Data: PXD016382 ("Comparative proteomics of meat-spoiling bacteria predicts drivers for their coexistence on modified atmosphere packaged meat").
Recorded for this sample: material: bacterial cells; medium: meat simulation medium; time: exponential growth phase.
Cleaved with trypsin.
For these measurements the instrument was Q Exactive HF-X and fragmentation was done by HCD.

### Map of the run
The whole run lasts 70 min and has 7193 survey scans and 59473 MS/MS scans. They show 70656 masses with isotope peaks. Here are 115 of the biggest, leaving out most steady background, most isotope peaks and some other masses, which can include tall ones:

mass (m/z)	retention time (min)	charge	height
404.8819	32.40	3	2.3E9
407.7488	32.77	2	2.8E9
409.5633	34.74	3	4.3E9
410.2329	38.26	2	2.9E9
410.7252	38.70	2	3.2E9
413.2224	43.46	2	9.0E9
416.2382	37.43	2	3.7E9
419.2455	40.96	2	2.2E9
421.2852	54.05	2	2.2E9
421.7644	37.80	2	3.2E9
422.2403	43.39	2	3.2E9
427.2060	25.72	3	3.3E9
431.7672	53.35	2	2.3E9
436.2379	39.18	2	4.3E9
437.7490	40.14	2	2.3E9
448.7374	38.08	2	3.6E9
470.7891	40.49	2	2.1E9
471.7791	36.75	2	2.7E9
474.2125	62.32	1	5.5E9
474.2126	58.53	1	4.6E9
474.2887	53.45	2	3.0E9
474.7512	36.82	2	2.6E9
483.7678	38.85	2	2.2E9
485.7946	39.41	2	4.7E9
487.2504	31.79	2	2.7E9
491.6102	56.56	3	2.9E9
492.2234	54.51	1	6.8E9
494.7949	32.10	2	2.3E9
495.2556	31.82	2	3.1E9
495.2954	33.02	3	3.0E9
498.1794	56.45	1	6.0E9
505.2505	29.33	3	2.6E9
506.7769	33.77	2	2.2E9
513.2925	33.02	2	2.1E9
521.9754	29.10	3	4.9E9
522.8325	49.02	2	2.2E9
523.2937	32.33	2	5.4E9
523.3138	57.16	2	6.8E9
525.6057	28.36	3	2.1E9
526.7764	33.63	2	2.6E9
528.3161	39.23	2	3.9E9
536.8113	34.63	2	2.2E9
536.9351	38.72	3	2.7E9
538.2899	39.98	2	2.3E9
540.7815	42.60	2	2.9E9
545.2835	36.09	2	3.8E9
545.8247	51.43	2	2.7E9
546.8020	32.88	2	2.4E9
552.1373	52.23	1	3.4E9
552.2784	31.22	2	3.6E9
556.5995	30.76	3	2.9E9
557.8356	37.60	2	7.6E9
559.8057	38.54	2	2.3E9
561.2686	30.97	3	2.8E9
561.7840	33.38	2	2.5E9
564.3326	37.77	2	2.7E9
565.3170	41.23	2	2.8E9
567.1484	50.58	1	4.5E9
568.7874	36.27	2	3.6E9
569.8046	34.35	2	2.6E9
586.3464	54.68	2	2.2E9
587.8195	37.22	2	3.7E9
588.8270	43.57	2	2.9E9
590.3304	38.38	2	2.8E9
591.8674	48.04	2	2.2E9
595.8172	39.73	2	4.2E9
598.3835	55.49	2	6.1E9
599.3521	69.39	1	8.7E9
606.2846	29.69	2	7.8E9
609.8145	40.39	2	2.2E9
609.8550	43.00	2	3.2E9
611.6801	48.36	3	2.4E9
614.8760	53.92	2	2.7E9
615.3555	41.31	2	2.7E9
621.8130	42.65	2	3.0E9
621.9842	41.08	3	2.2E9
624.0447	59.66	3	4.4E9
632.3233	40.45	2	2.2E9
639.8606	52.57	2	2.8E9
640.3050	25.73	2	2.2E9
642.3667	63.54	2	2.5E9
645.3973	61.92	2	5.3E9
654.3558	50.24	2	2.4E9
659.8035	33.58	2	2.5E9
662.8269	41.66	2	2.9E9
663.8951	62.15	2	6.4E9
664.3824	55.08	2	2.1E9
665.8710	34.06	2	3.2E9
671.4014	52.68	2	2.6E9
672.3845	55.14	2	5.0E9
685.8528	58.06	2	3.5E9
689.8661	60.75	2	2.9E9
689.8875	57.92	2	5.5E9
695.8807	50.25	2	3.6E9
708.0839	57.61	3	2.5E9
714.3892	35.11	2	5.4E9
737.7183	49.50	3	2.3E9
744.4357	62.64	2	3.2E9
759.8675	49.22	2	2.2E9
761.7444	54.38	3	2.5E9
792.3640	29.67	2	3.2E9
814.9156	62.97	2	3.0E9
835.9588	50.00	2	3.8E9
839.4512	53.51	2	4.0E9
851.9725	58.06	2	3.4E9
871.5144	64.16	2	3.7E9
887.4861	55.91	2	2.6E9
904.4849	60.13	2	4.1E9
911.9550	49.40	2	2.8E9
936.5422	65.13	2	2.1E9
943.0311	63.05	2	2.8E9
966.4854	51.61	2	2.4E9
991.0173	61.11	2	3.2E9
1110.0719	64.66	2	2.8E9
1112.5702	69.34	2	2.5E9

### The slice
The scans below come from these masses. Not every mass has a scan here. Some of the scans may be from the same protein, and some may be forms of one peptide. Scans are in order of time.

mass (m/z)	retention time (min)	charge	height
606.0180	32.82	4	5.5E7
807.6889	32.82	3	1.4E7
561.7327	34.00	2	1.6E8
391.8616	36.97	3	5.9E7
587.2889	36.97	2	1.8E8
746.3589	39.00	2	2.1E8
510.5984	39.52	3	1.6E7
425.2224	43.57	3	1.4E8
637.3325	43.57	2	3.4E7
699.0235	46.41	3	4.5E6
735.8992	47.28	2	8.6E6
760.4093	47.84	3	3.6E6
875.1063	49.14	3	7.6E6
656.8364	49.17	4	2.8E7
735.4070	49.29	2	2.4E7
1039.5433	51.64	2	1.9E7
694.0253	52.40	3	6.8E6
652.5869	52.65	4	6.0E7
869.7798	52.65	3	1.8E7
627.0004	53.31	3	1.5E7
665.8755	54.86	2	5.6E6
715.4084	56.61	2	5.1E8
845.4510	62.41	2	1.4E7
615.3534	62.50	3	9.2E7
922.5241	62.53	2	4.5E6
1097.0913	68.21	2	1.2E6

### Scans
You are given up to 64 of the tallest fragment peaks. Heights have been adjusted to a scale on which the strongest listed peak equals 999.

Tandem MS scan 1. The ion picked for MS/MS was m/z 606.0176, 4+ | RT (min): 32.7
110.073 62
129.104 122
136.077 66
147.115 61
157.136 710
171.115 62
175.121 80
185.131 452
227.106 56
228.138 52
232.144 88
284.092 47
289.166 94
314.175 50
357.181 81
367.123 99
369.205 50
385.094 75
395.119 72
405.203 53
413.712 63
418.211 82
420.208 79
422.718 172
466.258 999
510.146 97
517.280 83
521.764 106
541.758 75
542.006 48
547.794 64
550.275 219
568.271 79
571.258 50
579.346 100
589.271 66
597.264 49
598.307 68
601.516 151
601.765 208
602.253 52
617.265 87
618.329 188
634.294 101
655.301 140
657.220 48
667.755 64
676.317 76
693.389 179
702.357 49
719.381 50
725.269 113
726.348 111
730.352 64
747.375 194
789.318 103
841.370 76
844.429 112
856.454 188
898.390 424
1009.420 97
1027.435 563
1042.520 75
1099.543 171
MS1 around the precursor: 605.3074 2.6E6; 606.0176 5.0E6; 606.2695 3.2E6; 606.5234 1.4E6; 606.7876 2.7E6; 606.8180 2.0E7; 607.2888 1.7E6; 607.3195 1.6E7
Possible identities: {"C(+39.99)GGHDFYQRDDDKPETVENR": "70%"}
Explained peaks:
175.121 y(1)+
289.166 y(2)+
418.211 y(3)+
517.280 y(4)+
618.329 y(5)+
747.375 y(6)+
844.429 y(7)+
422.718 y(7)++
676.317 y(16)+++
541.758 y(17)++++
395.119 b(4)+
510.146 b(5)+
657.220 b(6)+
667.755 b(11)++
725.269 b(12)++
789.318 b(13)++
730.352 y(6)-NH3+
413.712 y(7)-H2O++
367.123 a(4)+
601.516 p-H2O++++
601.765 p-NH3++++
110.073 imm H
136.077 imm Y
542.006 y(17)++++ isotope

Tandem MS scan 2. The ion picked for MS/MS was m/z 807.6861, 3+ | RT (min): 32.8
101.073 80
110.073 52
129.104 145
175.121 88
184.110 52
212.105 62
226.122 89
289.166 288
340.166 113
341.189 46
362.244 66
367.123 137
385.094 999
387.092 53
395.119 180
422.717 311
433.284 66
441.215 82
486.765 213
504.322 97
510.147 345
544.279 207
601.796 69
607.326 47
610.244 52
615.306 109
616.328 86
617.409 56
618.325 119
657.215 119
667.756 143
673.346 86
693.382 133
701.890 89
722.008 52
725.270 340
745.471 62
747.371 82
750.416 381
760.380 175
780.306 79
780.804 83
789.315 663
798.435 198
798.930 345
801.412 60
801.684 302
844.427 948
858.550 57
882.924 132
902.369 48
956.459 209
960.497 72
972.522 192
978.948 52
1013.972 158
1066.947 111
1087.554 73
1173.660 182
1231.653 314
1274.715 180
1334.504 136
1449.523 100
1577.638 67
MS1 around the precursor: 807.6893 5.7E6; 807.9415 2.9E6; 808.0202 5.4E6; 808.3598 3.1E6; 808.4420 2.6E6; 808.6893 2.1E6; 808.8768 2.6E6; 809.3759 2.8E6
Possible identities: {"C(+39.99)GGHDFYQRDDDKPETVENR": "70%"}
Explained peaks:
175.121 y(1)+
289.166 y(2)+
618.325 y(5)+
747.371 y(6)+
844.427 y(7)+
422.717 y(7)++
972.522 y(8)+
486.765 y(8)++
1087.554 y(9)+
544.279 y(9)++
601.796 y(10)++
882.924 y(14)++
956.459 y(15)++
1013.972 y(16)++
722.008 y(17)+++
395.119 b(4)+
510.147 b(5)+
657.215 b(6)+
610.244 b(10)++
1334.504 b(11)+
667.756 b(11)++
1449.523 b(12)+
725.270 b(12)++
1577.638 b(13)+
789.315 b(13)++
902.369 b(15)++
1066.947 b(18)++
780.306 b(13)-H2O++
780.804 b(13)-NH3++
367.123 a(4)+
801.684 p-H2O+++
341.189 internal DKP
101.073 imm Q
110.073 imm H

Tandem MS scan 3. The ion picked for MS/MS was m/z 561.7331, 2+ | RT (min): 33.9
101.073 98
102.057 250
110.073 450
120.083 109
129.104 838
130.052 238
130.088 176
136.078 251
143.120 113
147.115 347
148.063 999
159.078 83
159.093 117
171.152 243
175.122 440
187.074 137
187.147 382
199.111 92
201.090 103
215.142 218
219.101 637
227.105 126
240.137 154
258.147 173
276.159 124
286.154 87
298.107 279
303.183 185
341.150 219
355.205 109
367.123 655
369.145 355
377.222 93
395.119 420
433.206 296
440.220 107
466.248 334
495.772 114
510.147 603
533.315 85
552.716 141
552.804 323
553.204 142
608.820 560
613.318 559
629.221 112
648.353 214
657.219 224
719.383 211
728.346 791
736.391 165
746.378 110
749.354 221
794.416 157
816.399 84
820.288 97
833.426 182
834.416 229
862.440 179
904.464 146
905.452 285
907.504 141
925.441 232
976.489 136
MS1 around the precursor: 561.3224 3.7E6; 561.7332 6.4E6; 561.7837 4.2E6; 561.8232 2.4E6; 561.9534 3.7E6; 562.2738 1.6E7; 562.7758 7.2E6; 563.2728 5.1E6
Possible identities: {"C(+39.99)GGHDFYQR": "70%"}
Explained peaks:
175.122 y(1)+
303.183 y(2)+
466.248 y(3)+
613.318 y(4)+
728.346 y(5)+
433.206 y(6)++
395.119 b(4)+
510.147 b(5)+
657.219 b(6)+
820.288 b(7)+
286.154 y(2)-NH3+
367.123 a(4)+
629.221 a(6)+
101.073 imm Q
110.073 imm H
120.083 imm F
136.078 imm Y

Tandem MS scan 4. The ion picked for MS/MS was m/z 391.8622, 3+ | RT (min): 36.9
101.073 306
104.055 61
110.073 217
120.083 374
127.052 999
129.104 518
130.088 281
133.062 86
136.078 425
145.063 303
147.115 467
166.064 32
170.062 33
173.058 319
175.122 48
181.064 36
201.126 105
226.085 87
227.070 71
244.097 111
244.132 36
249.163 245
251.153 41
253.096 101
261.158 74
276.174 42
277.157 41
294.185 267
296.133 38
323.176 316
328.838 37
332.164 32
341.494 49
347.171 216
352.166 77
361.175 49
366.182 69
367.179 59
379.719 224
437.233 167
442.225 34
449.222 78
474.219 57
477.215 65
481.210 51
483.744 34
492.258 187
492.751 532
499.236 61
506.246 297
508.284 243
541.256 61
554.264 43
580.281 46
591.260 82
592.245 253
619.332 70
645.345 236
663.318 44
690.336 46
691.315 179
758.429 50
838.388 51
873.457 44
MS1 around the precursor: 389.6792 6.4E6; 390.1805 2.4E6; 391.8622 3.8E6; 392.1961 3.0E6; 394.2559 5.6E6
Possible identities: {"GDQDIHDVFK": "99%"}
Explained peaks:
147.115 y(1)+
294.185 y(2)+
508.284 y(4)+
645.345 y(5)+
323.176 y(5)++
758.429 y(6)+
379.719 y(6)++
873.457 y(7)+
437.233 y(7)++
173.058 b(2)+
129.104 y(1)-H2O+
130.088 y(1)-NH3+
276.174 y(2)-H2O+
277.157 y(2)-NH3+
492.258 y(8)-H2O++
492.751 y(8)-NH3++
145.063 a(2)+
244.097 internal DQ
251.153 internal IH
253.096 internal HD
352.166 internal HDV
366.182 internal DIH
481.210 internal DIHD
499.236 internal HDVF
101.073 imm Q
110.073 imm H
120.083 imm F

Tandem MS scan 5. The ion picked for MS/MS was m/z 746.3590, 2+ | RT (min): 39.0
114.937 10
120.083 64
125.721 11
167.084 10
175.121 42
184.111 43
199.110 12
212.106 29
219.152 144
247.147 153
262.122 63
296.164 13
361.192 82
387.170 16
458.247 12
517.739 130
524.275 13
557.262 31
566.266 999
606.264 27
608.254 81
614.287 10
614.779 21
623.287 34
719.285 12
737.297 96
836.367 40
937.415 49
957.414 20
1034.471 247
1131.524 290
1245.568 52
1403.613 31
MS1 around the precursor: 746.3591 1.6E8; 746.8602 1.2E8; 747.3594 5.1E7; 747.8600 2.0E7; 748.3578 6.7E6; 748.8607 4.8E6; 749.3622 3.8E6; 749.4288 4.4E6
Possible identities: {"VFNPPTVEGTC(+57.02)DR": "99%"}
Explained peaks:
175.121 y(1)+
608.254 y(5)+
737.297 y(6)+
836.367 y(7)+
937.415 y(8)+
1034.471 y(9)+
517.739 y(9)++
1131.524 y(10)+
566.266 y(10)++
1245.568 y(11)+
623.287 y(11)++
247.147 b(2)+
361.192 b(3)+
458.247 b(4)+
719.285 y(6)-H2O+
557.262 y(10)-H2O++
614.287 y(11)-H2O++
614.779 y(11)-NH3++
219.152 a(2)+
184.111 internal NP-CO
199.110 internal PT
212.106 internal NP
262.122 internal FN
296.164 internal PPT
524.275 internal PPTVE
120.083 imm F

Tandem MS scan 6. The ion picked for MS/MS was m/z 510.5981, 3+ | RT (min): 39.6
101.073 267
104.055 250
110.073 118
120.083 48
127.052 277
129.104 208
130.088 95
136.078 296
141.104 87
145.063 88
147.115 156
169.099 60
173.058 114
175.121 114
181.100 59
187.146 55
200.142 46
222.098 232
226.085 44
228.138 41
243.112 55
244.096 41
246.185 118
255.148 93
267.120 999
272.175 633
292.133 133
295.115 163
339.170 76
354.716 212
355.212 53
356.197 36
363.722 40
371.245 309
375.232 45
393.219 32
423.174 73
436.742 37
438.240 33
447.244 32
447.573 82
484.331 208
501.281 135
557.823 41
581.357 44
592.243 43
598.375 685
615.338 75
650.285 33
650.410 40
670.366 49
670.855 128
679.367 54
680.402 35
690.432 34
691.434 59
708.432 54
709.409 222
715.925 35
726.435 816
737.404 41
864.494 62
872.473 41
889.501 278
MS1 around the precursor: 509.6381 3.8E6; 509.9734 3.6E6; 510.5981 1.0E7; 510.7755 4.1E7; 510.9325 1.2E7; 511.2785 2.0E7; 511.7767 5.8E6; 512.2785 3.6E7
Relative to scan 4, the neutral mass is about 356.21 Da heavier. Recurring here: scan 4's b(2)+ and y(1)+. Moved by the same mass, divided by the ion's charge: scan 4's y(4)+ to 864.494 (y(7)+ here), y(5)++ to 501.281 (y(8)++ here), y(6)++ to 557.823 (y(9)++ here), y(7)++ to 615.338 (y(10)++ here).
Possible identities: {"GDQDIHDVFKEVK": "90%"}
Explained peaks:
147.115 y(1)+
246.185 y(2)+
375.232 y(3)+
864.494 y(7)+
501.281 y(8)++
557.823 y(9)++
615.338 y(10)++
679.367 y(11)++
173.058 b(2)+
129.104 y(1)-H2O+
130.088 y(1)-NH3+
670.366 y(11)-H2O++
670.855 y(11)-NH3++
145.063 a(2)+
101.073 imm Q
110.073 imm H
120.083 imm F
Probably co-isolated: MYQNLVPR, charge 2, m/z 510.77; its peaks: y(1)+ 175.121, y(2)+ 272.175, b(2)+ 295.115, y(3)+ 371.245, b(3)+ 423.174, y(4)+ 484.331, y(5)+ 598.375, y(6)+ 726.435, y(7)+ 889.501

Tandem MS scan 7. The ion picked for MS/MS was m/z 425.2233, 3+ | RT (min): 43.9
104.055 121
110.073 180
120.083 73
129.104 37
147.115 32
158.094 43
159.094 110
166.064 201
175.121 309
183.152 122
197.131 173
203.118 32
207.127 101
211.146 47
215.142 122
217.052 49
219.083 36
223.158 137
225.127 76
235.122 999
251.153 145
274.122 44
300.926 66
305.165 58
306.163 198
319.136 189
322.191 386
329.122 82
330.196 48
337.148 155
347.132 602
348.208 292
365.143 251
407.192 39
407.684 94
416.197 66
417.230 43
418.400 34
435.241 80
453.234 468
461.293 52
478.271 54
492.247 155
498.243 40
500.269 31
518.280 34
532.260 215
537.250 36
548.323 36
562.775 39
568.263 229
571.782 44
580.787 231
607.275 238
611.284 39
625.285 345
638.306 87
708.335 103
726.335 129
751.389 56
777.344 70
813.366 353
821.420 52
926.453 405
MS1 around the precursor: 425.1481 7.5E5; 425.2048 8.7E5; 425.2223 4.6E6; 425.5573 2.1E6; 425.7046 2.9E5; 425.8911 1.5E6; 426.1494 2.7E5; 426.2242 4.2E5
Possible identities: {"IPHISTGDMFR": "99%"}
Explained peaks:
175.121 y(1)+
322.191 y(2)+
453.234 y(3)+
568.263 y(4)+
625.285 y(5)+
726.335 y(6)+
813.366 y(7)+
926.453 y(8)+
532.260 y(9)++
580.787 y(10)++
211.146 b(2)+
348.208 b(3)+
461.293 b(4)+
548.323 b(5)+
821.420 b(8)+
158.094 y(1)-NH3+
305.165 y(2)-NH3+
607.275 y(5)-H2O+
571.782 y(10)-H2O++
330.196 b(3)-H2O+
183.152 a(2)+
207.127 internal PH-CO
223.158 internal HI-CO
235.122 internal PH
251.153 internal HI
435.241 internal PHIS
104.055 imm M
110.073 imm H
120.083 imm F

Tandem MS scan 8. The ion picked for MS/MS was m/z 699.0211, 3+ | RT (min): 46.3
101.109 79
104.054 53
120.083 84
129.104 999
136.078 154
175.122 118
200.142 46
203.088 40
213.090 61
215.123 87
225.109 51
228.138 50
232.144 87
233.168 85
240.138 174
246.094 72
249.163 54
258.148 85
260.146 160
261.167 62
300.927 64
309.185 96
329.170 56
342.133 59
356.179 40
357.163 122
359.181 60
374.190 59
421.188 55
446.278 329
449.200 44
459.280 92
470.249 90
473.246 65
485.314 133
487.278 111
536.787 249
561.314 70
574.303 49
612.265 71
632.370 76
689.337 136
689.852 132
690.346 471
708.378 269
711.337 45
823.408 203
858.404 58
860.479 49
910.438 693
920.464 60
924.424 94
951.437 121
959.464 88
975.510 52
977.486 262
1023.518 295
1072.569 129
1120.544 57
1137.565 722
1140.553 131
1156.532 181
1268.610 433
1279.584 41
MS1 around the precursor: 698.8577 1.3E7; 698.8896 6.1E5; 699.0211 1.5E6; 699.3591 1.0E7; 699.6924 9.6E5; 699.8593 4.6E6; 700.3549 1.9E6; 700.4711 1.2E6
Possible identities: {"SFM(+15.99)DKGELVPDEVTN(+0.98)GIVK": "60%"}
Explained peaks:
632.370 y(6)+
860.479 y(8)+
975.510 y(9)+
1072.569 y(10)+
536.787 y(10)++
924.424 b(8)+
1120.544 b(10)+
129.104 y(1)-H2O+
101.109 imm K
104.054 imm M
120.083 imm F

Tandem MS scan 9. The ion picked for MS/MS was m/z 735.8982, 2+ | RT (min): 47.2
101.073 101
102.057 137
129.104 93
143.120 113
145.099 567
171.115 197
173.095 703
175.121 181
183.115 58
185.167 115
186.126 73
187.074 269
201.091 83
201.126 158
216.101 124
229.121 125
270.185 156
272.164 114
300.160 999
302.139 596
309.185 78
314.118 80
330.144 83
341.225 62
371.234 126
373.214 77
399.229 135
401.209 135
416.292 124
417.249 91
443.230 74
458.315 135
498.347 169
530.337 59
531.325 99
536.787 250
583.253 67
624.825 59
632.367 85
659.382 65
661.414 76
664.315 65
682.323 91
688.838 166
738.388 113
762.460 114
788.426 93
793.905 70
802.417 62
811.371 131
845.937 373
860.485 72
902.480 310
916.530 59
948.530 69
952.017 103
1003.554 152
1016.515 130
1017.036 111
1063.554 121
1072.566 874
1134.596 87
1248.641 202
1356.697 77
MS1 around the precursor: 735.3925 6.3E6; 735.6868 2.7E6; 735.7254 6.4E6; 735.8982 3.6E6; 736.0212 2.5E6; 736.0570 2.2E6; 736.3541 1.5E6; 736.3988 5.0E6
Possible identities: {"GELVPDEVTN(+0.98)GIVK": "85%"}
Explained peaks:
416.292 y(4)+
531.325 y(5)+
632.367 y(6)+
860.485 y(8)+
1072.566 y(10)+
536.787 y(10)++
187.074 b(2)+
300.160 b(3)+
399.229 b(4)+
129.104 y(1)-H2O+
272.164 a(3)+
371.234 a(4)+
270.185 internal GIV
102.057 imm E

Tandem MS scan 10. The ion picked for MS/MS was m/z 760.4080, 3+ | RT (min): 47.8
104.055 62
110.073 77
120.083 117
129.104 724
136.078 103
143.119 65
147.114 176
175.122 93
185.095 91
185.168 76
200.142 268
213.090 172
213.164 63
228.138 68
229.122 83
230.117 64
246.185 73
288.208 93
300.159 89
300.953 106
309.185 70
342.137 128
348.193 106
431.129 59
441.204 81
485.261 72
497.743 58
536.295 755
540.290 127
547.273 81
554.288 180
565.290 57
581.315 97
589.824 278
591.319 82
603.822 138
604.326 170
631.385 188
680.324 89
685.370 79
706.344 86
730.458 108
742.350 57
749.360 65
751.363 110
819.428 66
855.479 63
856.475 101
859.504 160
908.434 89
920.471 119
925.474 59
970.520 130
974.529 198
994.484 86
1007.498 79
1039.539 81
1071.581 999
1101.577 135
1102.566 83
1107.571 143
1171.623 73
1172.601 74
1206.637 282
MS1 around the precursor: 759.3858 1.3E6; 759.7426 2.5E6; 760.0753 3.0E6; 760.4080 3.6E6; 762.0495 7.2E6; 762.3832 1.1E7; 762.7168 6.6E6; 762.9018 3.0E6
Possible identities: {"AKSFMDKGELVPDEVTNGIVK via the M+2 peak": "99%"}
Explained peaks:
147.114 y(1)+
246.185 y(2)+
631.385 y(6)+
730.458 y(7)+
859.504 y(8)+
974.529 y(9)+
1071.581 y(10)+
536.295 y(10)++
1039.539 y(19)++
200.142 b(2)+
565.290 b(5)+
680.324 b(6)+
994.484 b(9)+
497.743 b(9)++
1107.571 b(10)+
554.288 b(10)++
1206.637 b(11)+
603.822 b(11)++
129.104 y(1)-H2O+
547.273 b(5)-H2O+
185.095 internal PD-CO
185.168 internal LV-CO
213.090 internal PD
213.164 internal LV
229.122 internal EV
300.159 internal GEL
342.137 internal PDE
441.204 internal VPDE
104.055 imm M
120.083 imm F
604.326 b(11)++ isotope

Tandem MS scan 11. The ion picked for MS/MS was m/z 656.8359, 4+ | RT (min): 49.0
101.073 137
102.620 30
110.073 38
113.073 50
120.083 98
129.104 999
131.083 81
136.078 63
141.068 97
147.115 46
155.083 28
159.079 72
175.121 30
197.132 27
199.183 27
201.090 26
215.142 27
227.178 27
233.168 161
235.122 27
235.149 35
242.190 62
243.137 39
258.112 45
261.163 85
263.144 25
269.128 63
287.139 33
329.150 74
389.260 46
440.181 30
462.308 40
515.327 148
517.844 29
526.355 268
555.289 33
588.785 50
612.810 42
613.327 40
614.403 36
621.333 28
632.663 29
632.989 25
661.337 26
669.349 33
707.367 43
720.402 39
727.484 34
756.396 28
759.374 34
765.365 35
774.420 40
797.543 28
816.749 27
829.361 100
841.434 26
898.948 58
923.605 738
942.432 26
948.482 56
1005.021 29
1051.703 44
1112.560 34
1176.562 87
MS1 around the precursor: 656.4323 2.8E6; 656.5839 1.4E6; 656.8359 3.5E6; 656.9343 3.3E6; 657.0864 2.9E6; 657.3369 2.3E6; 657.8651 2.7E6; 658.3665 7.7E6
Possible identities: {"GTQAEQIVDTYKIPHISTGDM(+15.99)FR via the M+1 peak": "90%"}
Explained peaks:
175.121 y(1)+
829.361 y(7)+
1176.562 y(10)+
588.785 y(10)++
898.948 y(15)++
948.482 y(16)++
632.663 y(16)+++
1005.021 y(17)++
159.079 b(2)+
287.139 b(3)+
841.434 b(15)++
765.365 y(7)-CH4SO+
1112.560 y(10)-CH4SO+
141.068 b(2)-H2O+
269.128 b(3)-H2O+
131.083 a(2)+
329.150 internal QAE
101.073 imm Q
110.073 imm H
120.083 imm F
136.078 imm Y

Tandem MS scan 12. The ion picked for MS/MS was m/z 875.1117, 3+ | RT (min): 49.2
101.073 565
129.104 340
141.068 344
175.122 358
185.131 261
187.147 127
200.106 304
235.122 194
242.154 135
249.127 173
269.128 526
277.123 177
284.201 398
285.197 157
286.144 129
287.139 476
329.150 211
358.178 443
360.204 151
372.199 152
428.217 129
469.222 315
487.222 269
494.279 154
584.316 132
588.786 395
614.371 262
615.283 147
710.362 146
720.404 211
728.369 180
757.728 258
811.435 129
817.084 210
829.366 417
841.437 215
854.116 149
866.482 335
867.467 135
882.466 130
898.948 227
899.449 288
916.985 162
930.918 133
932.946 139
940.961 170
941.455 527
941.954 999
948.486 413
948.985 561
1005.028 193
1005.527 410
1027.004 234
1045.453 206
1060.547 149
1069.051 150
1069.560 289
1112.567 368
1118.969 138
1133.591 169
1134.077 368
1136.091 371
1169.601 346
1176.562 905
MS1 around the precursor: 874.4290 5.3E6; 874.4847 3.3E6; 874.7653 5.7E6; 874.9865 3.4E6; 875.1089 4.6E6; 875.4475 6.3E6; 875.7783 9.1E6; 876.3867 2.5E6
Possible identities: {"GTQAEQIVDTYKIPHISTGDM(+15.99)FR": "99%"}
Explained peaks:
175.122 y(1)+
829.366 y(7)+
1176.562 y(10)+
588.786 y(10)++
898.948 y(15)++
948.486 y(16)++
1005.028 y(17)++
1069.051 y(18)++
287.139 b(3)+
358.178 b(4)+
487.222 b(5)+
615.283 b(6)+
728.369 b(7)+
841.437 b(15)++
1112.567 y(10)-CH4SO+
1060.547 y(18)-NH3++
141.068 b(2)-H2O+
269.128 b(3)-H2O+
710.362 b(7)-H2O+
329.150 internal QAE
101.073 imm Q
899.449 y(15)++ isotope
948.985 y(16)++ isotope
1005.527 y(17)++ isotope
1069.560 y(18)++ isotope

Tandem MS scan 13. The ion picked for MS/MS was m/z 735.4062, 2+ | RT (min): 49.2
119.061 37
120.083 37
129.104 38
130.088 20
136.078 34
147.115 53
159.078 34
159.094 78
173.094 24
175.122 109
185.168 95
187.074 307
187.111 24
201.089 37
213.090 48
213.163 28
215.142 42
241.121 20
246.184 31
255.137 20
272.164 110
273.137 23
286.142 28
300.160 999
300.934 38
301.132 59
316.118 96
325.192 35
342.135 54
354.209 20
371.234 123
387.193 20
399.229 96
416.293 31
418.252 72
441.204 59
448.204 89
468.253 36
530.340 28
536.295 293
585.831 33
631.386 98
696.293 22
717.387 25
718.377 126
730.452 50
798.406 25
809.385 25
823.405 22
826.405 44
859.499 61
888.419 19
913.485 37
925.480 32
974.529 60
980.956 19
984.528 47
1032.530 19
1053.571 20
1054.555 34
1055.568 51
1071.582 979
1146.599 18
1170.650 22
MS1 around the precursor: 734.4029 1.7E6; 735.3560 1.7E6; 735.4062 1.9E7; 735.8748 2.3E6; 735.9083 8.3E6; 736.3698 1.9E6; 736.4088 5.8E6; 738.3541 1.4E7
Against scan 9, the neutral mass is about 0.98 Da lighter. The peaks in common include scan 9's b(2)+, b(3)+, b(4)+ and y(4)+. Moved by the same mass, divided by the ion's charge: that scan's y(5)+ to 530.340, y(6)+ to 631.386, y(8)+ to 859.499, y(10)+ to 1071.582, y(10)++ to 536.295.
Possible identities: {"GELVPDEVTNGIVK": "99%"}
Explained peaks:
147.115 y(1)+
246.184 y(2)+
416.293 y(4)+
530.340 y(5)+
631.386 y(6)+
730.452 y(7)+
859.499 y(8)+
974.529 y(9)+
1071.582 y(10)+
536.295 y(10)++
1170.650 y(11)+
585.831 y(11)++
187.074 b(2)+
300.160 b(3)+
399.229 b(4)+
129.104 y(1)-H2O+
130.088 y(1)-NH3+
1053.571 y(10)-H2O+
1054.555 y(10)-NH3+
159.078 a(2)+
272.164 a(3)+
371.234 a(4)+
185.168 internal LV-CO
213.090 internal PD
213.163 internal LV
342.135 internal PDE
441.204 internal VPDE

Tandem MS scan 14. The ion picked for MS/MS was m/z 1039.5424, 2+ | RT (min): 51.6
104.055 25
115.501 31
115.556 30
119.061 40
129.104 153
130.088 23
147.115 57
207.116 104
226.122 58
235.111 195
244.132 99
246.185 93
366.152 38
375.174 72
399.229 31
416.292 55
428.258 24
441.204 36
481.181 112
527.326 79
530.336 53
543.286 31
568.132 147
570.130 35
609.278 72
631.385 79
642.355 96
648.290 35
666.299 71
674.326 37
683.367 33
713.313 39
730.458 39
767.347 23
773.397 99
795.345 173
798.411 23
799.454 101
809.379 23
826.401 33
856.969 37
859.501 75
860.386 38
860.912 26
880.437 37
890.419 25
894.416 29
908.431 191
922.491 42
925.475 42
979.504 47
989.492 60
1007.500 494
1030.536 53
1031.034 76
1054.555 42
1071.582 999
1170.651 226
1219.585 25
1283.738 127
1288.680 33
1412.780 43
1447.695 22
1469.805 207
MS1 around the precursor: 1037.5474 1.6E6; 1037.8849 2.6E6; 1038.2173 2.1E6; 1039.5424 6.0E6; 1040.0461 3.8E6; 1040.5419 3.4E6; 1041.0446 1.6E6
Compared with scan 13, this peptide measures about 608.27 Da heavier. Recurring here: that scan's y(2)+, y(4)+, y(5)+, y(6)+, y(7)+, y(8)+, y(10)+ and y(11)+. Shifted by that mass: that scan's b(2)+ to 795.345 (b(7)+ here), b(3)+ to 908.431 (b(8)+ here), b(4)+ to 1007.500 (b(9)+ here).
Possible identities: {"SFMDKGELVPDEVTNGIVK": "99%"}
Explained peaks:
147.115 y(1)+
246.185 y(2)+
416.292 y(4)+
530.336 y(5)+
631.385 y(6)+
730.458 y(7)+
859.501 y(8)+
1071.582 y(10)+
1170.651 y(11)+
1283.738 y(12)+
1412.780 y(13)+
1469.805 y(14)+
799.454 y(15)++
856.969 y(16)++
922.491 y(17)++
235.111 b(2)+
366.152 b(3)+
481.181 b(4)+
609.278 b(5)+
666.299 b(6)+
795.345 b(7)+
908.431 b(8)+
1007.500 b(9)+
1219.585 b(11)+
1447.695 b(13)+
129.104 y(1)-H2O+
130.088 y(1)-NH3+
1054.555 y(10)-NH3+
648.290 b(6)-H2O+
890.419 b(8)-H2O+
989.492 b(9)-H2O+
207.116 a(2)+
767.347 a(7)+
880.437 a(8)+
979.504 a(9)+
1030.536 p-H2O++
1031.034 p-NH3++
244.132 internal DK
375.174 internal MDK
399.229 internal GELV
428.258 internal KGEL
441.204 internal VPDE
104.055 imm M

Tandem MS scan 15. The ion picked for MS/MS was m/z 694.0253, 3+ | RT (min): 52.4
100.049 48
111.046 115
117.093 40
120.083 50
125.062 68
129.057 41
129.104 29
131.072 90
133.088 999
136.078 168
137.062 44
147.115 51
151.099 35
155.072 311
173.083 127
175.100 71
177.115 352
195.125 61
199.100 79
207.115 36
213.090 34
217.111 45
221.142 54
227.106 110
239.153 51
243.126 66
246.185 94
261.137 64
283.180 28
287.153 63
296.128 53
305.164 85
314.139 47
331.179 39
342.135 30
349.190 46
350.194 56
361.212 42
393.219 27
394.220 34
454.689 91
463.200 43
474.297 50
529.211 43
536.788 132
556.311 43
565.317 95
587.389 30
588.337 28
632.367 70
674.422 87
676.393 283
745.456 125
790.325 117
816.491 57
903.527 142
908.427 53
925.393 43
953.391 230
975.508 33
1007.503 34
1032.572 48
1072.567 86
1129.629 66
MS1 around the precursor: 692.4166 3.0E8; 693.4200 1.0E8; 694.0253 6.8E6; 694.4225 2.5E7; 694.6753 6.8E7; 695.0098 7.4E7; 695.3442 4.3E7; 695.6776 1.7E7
Possible identities: {"AYM(+15.99)DKGNLVPDEVTN(+0.98)GIVK": "40%"}
Explained peaks:
147.115 y(1)+
246.185 y(2)+
632.367 y(6)+
975.508 y(9)+
1072.567 y(10)+
536.788 y(10)++
129.104 y(1)-H2O+
207.115 a(2)+
136.078 imm Y

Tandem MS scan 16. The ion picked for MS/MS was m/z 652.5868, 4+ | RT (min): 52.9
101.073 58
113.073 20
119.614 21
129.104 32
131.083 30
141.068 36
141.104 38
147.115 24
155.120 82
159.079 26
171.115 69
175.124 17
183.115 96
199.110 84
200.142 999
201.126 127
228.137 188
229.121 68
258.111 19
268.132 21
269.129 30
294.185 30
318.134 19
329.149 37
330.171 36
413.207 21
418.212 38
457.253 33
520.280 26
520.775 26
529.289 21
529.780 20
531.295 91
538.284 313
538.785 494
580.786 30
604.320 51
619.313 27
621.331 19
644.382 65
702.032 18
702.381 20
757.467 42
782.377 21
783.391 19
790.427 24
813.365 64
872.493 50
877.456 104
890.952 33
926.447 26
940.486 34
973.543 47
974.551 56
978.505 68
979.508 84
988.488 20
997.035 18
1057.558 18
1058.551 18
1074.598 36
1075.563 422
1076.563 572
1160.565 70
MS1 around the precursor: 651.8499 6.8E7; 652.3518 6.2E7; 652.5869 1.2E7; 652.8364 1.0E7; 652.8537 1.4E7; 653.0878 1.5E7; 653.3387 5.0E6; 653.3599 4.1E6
Against scan 12, the neutral mass is about 16.00 Da lighter. Shared peaks include scan 12's y(1)+. Shifted by that mass, divided by the ion's charge: scan 12's y(7)+ to 813.365, y(10)+ to 1160.565, y(10)++ to 580.786, y(15)++ to 890.952, y(16)++ to 940.486.
Possible identities: {"GTQAEQIVDTYKIPHISTGDMFR": "90%"}
Explained peaks:
175.124 y(1)+
813.365 y(7)+
926.447 y(8)+
1160.565 y(10)+
580.786 y(10)++
890.952 y(15)++
940.486 y(16)++
997.035 y(17)++
159.079 b(2)+
141.068 b(2)-H2O+
269.129 b(3)-H2O+
131.083 a(2)+
101.073 imm Q
Probably co-isolated: NIPTSSVFYFK, charge 2, m/z 651.85; its peaks: y(1)+ 147.115, b(2)+ 228.137, y(2)+ 294.185, y(3)+ 457.253, y(4)+ 604.320, y(6)+ 790.427, y(7)+ 877.456, y(8)+ 978.505, y(9)+ 1075.563

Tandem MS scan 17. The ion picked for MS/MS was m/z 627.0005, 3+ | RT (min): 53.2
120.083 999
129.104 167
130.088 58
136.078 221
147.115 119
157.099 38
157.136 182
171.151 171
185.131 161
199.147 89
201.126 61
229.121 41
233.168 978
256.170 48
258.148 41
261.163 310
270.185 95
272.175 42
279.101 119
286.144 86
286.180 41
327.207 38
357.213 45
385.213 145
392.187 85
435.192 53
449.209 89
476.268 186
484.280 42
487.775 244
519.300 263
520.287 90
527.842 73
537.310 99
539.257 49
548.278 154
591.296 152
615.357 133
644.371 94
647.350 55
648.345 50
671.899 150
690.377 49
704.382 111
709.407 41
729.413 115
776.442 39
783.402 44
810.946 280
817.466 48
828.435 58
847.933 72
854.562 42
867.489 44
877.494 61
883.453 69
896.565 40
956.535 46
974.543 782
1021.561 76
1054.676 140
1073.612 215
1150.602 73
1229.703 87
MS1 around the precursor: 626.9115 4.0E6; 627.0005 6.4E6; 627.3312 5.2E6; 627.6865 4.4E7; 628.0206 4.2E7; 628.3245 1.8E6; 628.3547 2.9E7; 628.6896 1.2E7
Possible identities: {"LAEADTKEGFLLDGFPR": "99%"}
Explained peaks:
272.175 y(2)+
476.268 y(4)+
591.296 y(5)+
704.382 y(6)+
817.466 y(7)+
1021.561 y(9)+
1150.602 y(10)+
690.377 y(12)++
847.933 y(15)++
883.453 y(16)++
185.131 b(2)+
385.213 b(4)+
157.136 a(2)+
286.180 a(3)+
286.144 internal LDG
120.083 imm F
Probably co-isolated: FLYDLGVVPTKEPFQK, charge 3, m/z 627.68; its peaks: y(1)+ 147.115, b(2)+ 261.163, y(4)+ 519.300, b(4)+ 539.257, y(5)+ 648.345, y(6)+ 776.442, y(7)+ 877.494, y(8)+ 974.543, y(9)+ 1073.612, y(11)+ 1229.703

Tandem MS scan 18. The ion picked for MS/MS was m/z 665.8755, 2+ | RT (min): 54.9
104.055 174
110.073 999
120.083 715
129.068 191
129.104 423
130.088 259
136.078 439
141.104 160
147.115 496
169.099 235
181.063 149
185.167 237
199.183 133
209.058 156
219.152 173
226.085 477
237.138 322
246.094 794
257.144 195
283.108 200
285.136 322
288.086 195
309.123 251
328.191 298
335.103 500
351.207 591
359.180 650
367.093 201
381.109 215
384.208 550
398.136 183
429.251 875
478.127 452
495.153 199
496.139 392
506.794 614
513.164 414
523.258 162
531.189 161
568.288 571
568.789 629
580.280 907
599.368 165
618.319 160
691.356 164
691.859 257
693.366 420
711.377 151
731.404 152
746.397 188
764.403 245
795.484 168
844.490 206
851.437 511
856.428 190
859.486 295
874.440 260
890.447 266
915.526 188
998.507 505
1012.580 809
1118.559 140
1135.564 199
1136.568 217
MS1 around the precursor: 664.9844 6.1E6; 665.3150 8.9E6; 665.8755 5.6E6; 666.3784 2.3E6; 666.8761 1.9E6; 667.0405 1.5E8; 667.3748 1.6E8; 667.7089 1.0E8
Possible identities: {"MNLILM(+15.99)GLPGAGK": "99%"}
Explained peaks:
147.115 y(1)+
429.251 y(5)+
746.397 y(8)+
859.486 y(9)+
246.094 b(2)+
359.180 b(3)+
129.104 y(1)-H2O+
130.088 y(1)-NH3+
795.484 y(9)-CH4SO+
104.055 imm M

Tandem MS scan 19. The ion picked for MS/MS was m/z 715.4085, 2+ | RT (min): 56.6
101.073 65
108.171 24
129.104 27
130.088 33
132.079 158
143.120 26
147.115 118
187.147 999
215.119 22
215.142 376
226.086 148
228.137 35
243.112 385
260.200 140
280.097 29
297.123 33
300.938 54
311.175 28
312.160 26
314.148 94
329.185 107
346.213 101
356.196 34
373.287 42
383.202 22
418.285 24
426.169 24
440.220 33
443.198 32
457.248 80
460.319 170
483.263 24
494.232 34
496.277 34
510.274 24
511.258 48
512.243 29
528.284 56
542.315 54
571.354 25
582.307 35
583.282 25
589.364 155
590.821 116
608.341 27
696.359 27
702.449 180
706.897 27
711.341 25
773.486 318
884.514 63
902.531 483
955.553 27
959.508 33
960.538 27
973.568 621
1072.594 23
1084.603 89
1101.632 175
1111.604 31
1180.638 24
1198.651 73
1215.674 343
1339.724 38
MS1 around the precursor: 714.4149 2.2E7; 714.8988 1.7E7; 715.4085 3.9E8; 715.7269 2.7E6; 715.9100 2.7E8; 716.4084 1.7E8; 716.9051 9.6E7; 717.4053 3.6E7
Possible identities: {"TLNQAEALESILK": "99%"}
Explained peaks:
147.115 y(1)+
260.200 y(2)+
373.287 y(3)+
460.319 y(4)+
589.364 y(5)+
702.449 y(6)+
773.486 y(7)+
902.531 y(8)+
973.568 y(9)+
1101.632 y(10)+
1215.674 y(11)+
608.341 y(11)++
215.142 b(2)+
329.185 b(3)+
457.248 b(4)+
528.284 b(5)+
129.104 y(1)-H2O+
130.088 y(1)-NH3+
571.354 y(5)-H2O+
884.514 y(8)-H2O+
955.553 y(9)-H2O+
1084.603 y(10)-NH3+
542.315 y(10)-H2O++
1198.651 y(11)-NH3+
311.175 b(3)-H2O+
312.160 b(3)-NH3+
440.220 b(4)-NH3+
510.274 b(5)-H2O+
511.258 b(5)-NH3+
711.341 b(7)-NH3+
187.147 a(2)+
706.897 p-NH3++
215.119 internal NQ-CO
228.137 internal LN
243.112 internal NQ
314.148 internal NQA
356.196 internal LNQ
443.198 internal NQAE
101.073 imm Q

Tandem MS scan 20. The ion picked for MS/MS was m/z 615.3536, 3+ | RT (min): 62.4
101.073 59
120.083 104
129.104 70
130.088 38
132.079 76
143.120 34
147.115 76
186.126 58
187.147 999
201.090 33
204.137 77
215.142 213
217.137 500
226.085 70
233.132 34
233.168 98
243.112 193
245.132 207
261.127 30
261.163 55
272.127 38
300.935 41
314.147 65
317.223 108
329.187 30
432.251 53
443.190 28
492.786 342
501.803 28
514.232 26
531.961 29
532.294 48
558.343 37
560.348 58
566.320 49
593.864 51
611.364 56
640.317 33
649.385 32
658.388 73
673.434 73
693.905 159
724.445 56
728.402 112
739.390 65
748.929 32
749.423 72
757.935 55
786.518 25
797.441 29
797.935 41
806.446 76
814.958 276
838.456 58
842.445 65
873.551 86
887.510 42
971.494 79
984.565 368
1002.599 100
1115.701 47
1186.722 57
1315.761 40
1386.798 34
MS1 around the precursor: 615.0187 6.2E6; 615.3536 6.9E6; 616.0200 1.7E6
Possible identities: {"TLNQAEALESILKDLGK via the M+1 peak": "99%"}
Explained peaks:
147.115 y(1)+
204.137 y(2)+
317.223 y(3)+
432.251 y(4)+
560.348 y(5)+
673.434 y(6)+
786.518 y(7)+
873.551 y(8)+
1002.599 y(9)+
501.803 y(9)++
558.343 y(10)++
1186.722 y(11)+
593.864 y(11)++
1315.761 y(12)+
658.388 y(12)++
1386.798 y(13)+
693.905 y(13)++
757.935 y(14)++
814.958 y(15)++
215.142 b(2)+
329.187 b(3)+
129.104 y(1)-H2O+
130.088 y(1)-NH3+
186.126 y(2)-H2O+
649.385 y(12)-H2O++
748.929 y(14)-H2O++
749.423 y(14)-NH3++
806.446 y(15)-NH3++
187.147 a(2)+
201.090 internal AE
243.112 internal NQ
272.127 internal AEA
101.073 imm Q

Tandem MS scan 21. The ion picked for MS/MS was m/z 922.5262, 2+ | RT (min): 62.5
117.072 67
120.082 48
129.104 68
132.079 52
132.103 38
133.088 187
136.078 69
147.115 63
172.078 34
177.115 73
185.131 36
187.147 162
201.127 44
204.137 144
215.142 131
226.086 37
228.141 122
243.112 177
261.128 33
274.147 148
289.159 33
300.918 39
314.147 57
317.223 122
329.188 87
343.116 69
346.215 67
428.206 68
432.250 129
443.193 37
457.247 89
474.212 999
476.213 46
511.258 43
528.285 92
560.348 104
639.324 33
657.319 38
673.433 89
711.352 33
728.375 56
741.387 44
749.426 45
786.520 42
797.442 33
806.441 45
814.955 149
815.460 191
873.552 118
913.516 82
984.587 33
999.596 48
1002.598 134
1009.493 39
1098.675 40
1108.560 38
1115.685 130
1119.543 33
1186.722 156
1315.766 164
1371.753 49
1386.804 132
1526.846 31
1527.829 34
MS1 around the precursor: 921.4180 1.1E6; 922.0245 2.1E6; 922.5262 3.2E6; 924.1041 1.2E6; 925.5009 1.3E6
Possible identities: {"TLNQAEALESILKDLGK via the M+1 peak": "99%"}
Explained peaks:
147.115 y(1)+
204.137 y(2)+
317.223 y(3)+
432.250 y(4)+
560.348 y(5)+
673.433 y(6)+
786.520 y(7)+
873.552 y(8)+
1002.598 y(9)+
1115.685 y(10)+
1186.722 y(11)+
1315.766 y(12)+
1386.804 y(13)+
814.955 y(15)++
215.142 b(2)+
329.188 b(3)+
457.247 b(4)+
528.285 b(5)+
728.375 b(7)+
129.104 y(1)-H2O+
984.587 y(9)-H2O+
749.426 y(14)-NH3++
806.441 y(15)-NH3++
511.258 b(5)-NH3+
639.324 b(6)-H2O+
187.147 a(2)+
913.516 p-NH3++
185.131 internal AL
201.127 internal SI
243.112 internal NQ
443.193 internal NQAE
815.460 y(15)++ isotope

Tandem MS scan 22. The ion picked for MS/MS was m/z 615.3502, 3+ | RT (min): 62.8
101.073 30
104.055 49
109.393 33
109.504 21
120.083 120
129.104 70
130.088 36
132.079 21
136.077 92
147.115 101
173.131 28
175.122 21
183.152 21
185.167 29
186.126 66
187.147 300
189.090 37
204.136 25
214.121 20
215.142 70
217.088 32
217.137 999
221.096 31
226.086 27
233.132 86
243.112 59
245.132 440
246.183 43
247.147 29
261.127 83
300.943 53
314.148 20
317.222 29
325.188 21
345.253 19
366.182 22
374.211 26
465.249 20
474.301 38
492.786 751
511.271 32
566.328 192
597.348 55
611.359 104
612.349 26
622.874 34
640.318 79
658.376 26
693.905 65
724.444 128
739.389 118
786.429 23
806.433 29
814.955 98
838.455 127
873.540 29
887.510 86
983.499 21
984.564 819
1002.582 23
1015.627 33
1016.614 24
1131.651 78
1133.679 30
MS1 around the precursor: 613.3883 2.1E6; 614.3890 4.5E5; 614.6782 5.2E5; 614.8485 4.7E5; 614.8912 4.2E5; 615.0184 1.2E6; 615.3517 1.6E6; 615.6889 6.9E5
Possible identities: {"TLNQAEALESILKDLGK via the M+1 peak": "95%"}
Explained peaks:
147.115 y(1)+
204.136 y(2)+
317.222 y(3)+
873.540 y(8)+
1002.582 y(9)+
658.376 y(12)++
693.905 y(13)++
814.955 y(15)++
215.142 b(2)+
129.104 y(1)-H2O+
130.088 y(1)-NH3+
186.126 y(2)-H2O+
984.564 y(9)-H2O+
492.786 y(9)-H2O++
806.433 y(15)-NH3++
187.147 a(2)+
314.148 internal NQA
101.073 imm Q

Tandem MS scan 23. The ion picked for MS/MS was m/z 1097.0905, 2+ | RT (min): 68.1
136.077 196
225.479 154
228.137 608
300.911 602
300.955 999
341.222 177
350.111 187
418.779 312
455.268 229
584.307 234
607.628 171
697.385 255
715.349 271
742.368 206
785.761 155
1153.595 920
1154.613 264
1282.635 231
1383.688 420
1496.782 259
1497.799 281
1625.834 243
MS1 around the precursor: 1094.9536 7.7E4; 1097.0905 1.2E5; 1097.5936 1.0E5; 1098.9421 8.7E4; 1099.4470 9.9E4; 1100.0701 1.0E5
Possible identities: {"ININLELTEPLLDFYETR": "99%"}
Explained peaks:
715.349 y(5)+
1153.595 y(9)+
1282.635 y(10)+
1383.688 y(11)+
1496.782 y(12)+
1625.834 y(13)+
228.137 b(2)+
341.222 b(3)+
455.268 b(4)+
697.385 b(6)+
136.077 imm Y

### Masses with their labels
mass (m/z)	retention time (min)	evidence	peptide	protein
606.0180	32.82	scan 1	C(+39.99)GGHDFYQRDDDKPETVENR (uncertain)	adk, if the peptide is right
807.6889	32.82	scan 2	C(+39.99)GGHDFYQRDDDKPETVENR (uncertain)	adk, if the peptide is right
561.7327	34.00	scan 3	C(+39.99)GGHDFYQR (uncertain)	adk, if the peptide is right
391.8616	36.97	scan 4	GDQDIHDVFK	adk
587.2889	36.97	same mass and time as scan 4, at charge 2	GDQDIHDVFK	adk
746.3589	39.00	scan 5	VFNPPTVEGTC(+57.02)DR	adk
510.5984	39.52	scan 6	GDQDIHDVFKEVK	adk
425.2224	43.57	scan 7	IPHISTGDMFR	adk
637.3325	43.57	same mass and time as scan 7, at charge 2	IPHISTGDMFR	adk
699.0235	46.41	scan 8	SFM(+15.99)DKGELVPDEVTN(+0.98)GIVK (uncertain)	adk, if the peptide is right
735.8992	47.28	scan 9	GELVPDEVTN(+0.98)GIVK	adk
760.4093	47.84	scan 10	AKSFMDKGELVPDEVTNGIVK via the M+2 peak	adk
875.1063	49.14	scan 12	GTQAEQIVDTYKIPHISTGDM(+15.99)FR	adk
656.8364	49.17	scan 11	GTQAEQIVDTYKIPHISTGDM(+15.99)FR via the M+1 peak	adk
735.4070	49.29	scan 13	GELVPDEVTNGIVK	adk
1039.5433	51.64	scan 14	SFMDKGELVPDEVTNGIVK	adk
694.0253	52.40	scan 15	AYM(+15.99)DKGNLVPDEVTN(+0.98)GIVK (only a guess)	a variant or close relative of adk, if the peptide is right
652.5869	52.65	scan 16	GTQAEQIVDTYKIPHISTGDMFR	adk
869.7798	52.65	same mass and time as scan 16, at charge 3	GTQAEQIVDTYKIPHISTGDMFR	adk
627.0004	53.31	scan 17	LAEADTKEGFLLDGFPR	adk
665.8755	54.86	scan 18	MNLILM(+15.99)GLPGAGK	adk
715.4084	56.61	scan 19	TLNQAEALESILK	adk
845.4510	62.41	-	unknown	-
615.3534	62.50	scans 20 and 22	TLNQAEALESILKDLGK via the M+1 peak	adk
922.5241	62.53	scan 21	TLNQAEALESILKDLGK via the M+1 peak	adk
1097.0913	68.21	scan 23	ININLELTEPLLDFYETR	adk

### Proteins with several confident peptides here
- Scans 4, 5, 6, 7, 9, 10, 11, 12, 13, 14, 16, 17, 18, 19, 20, 21, 22 and 23: 13 peptides of Adenylate kinase (adk, A0A2R7ZTX9). These scans cover residues 1-36, 49-69, 72-105, 140-152, 173-190 and 198-210 of its 215 residues. Scans 1, 2, 3, 8 and 15 may belong here too.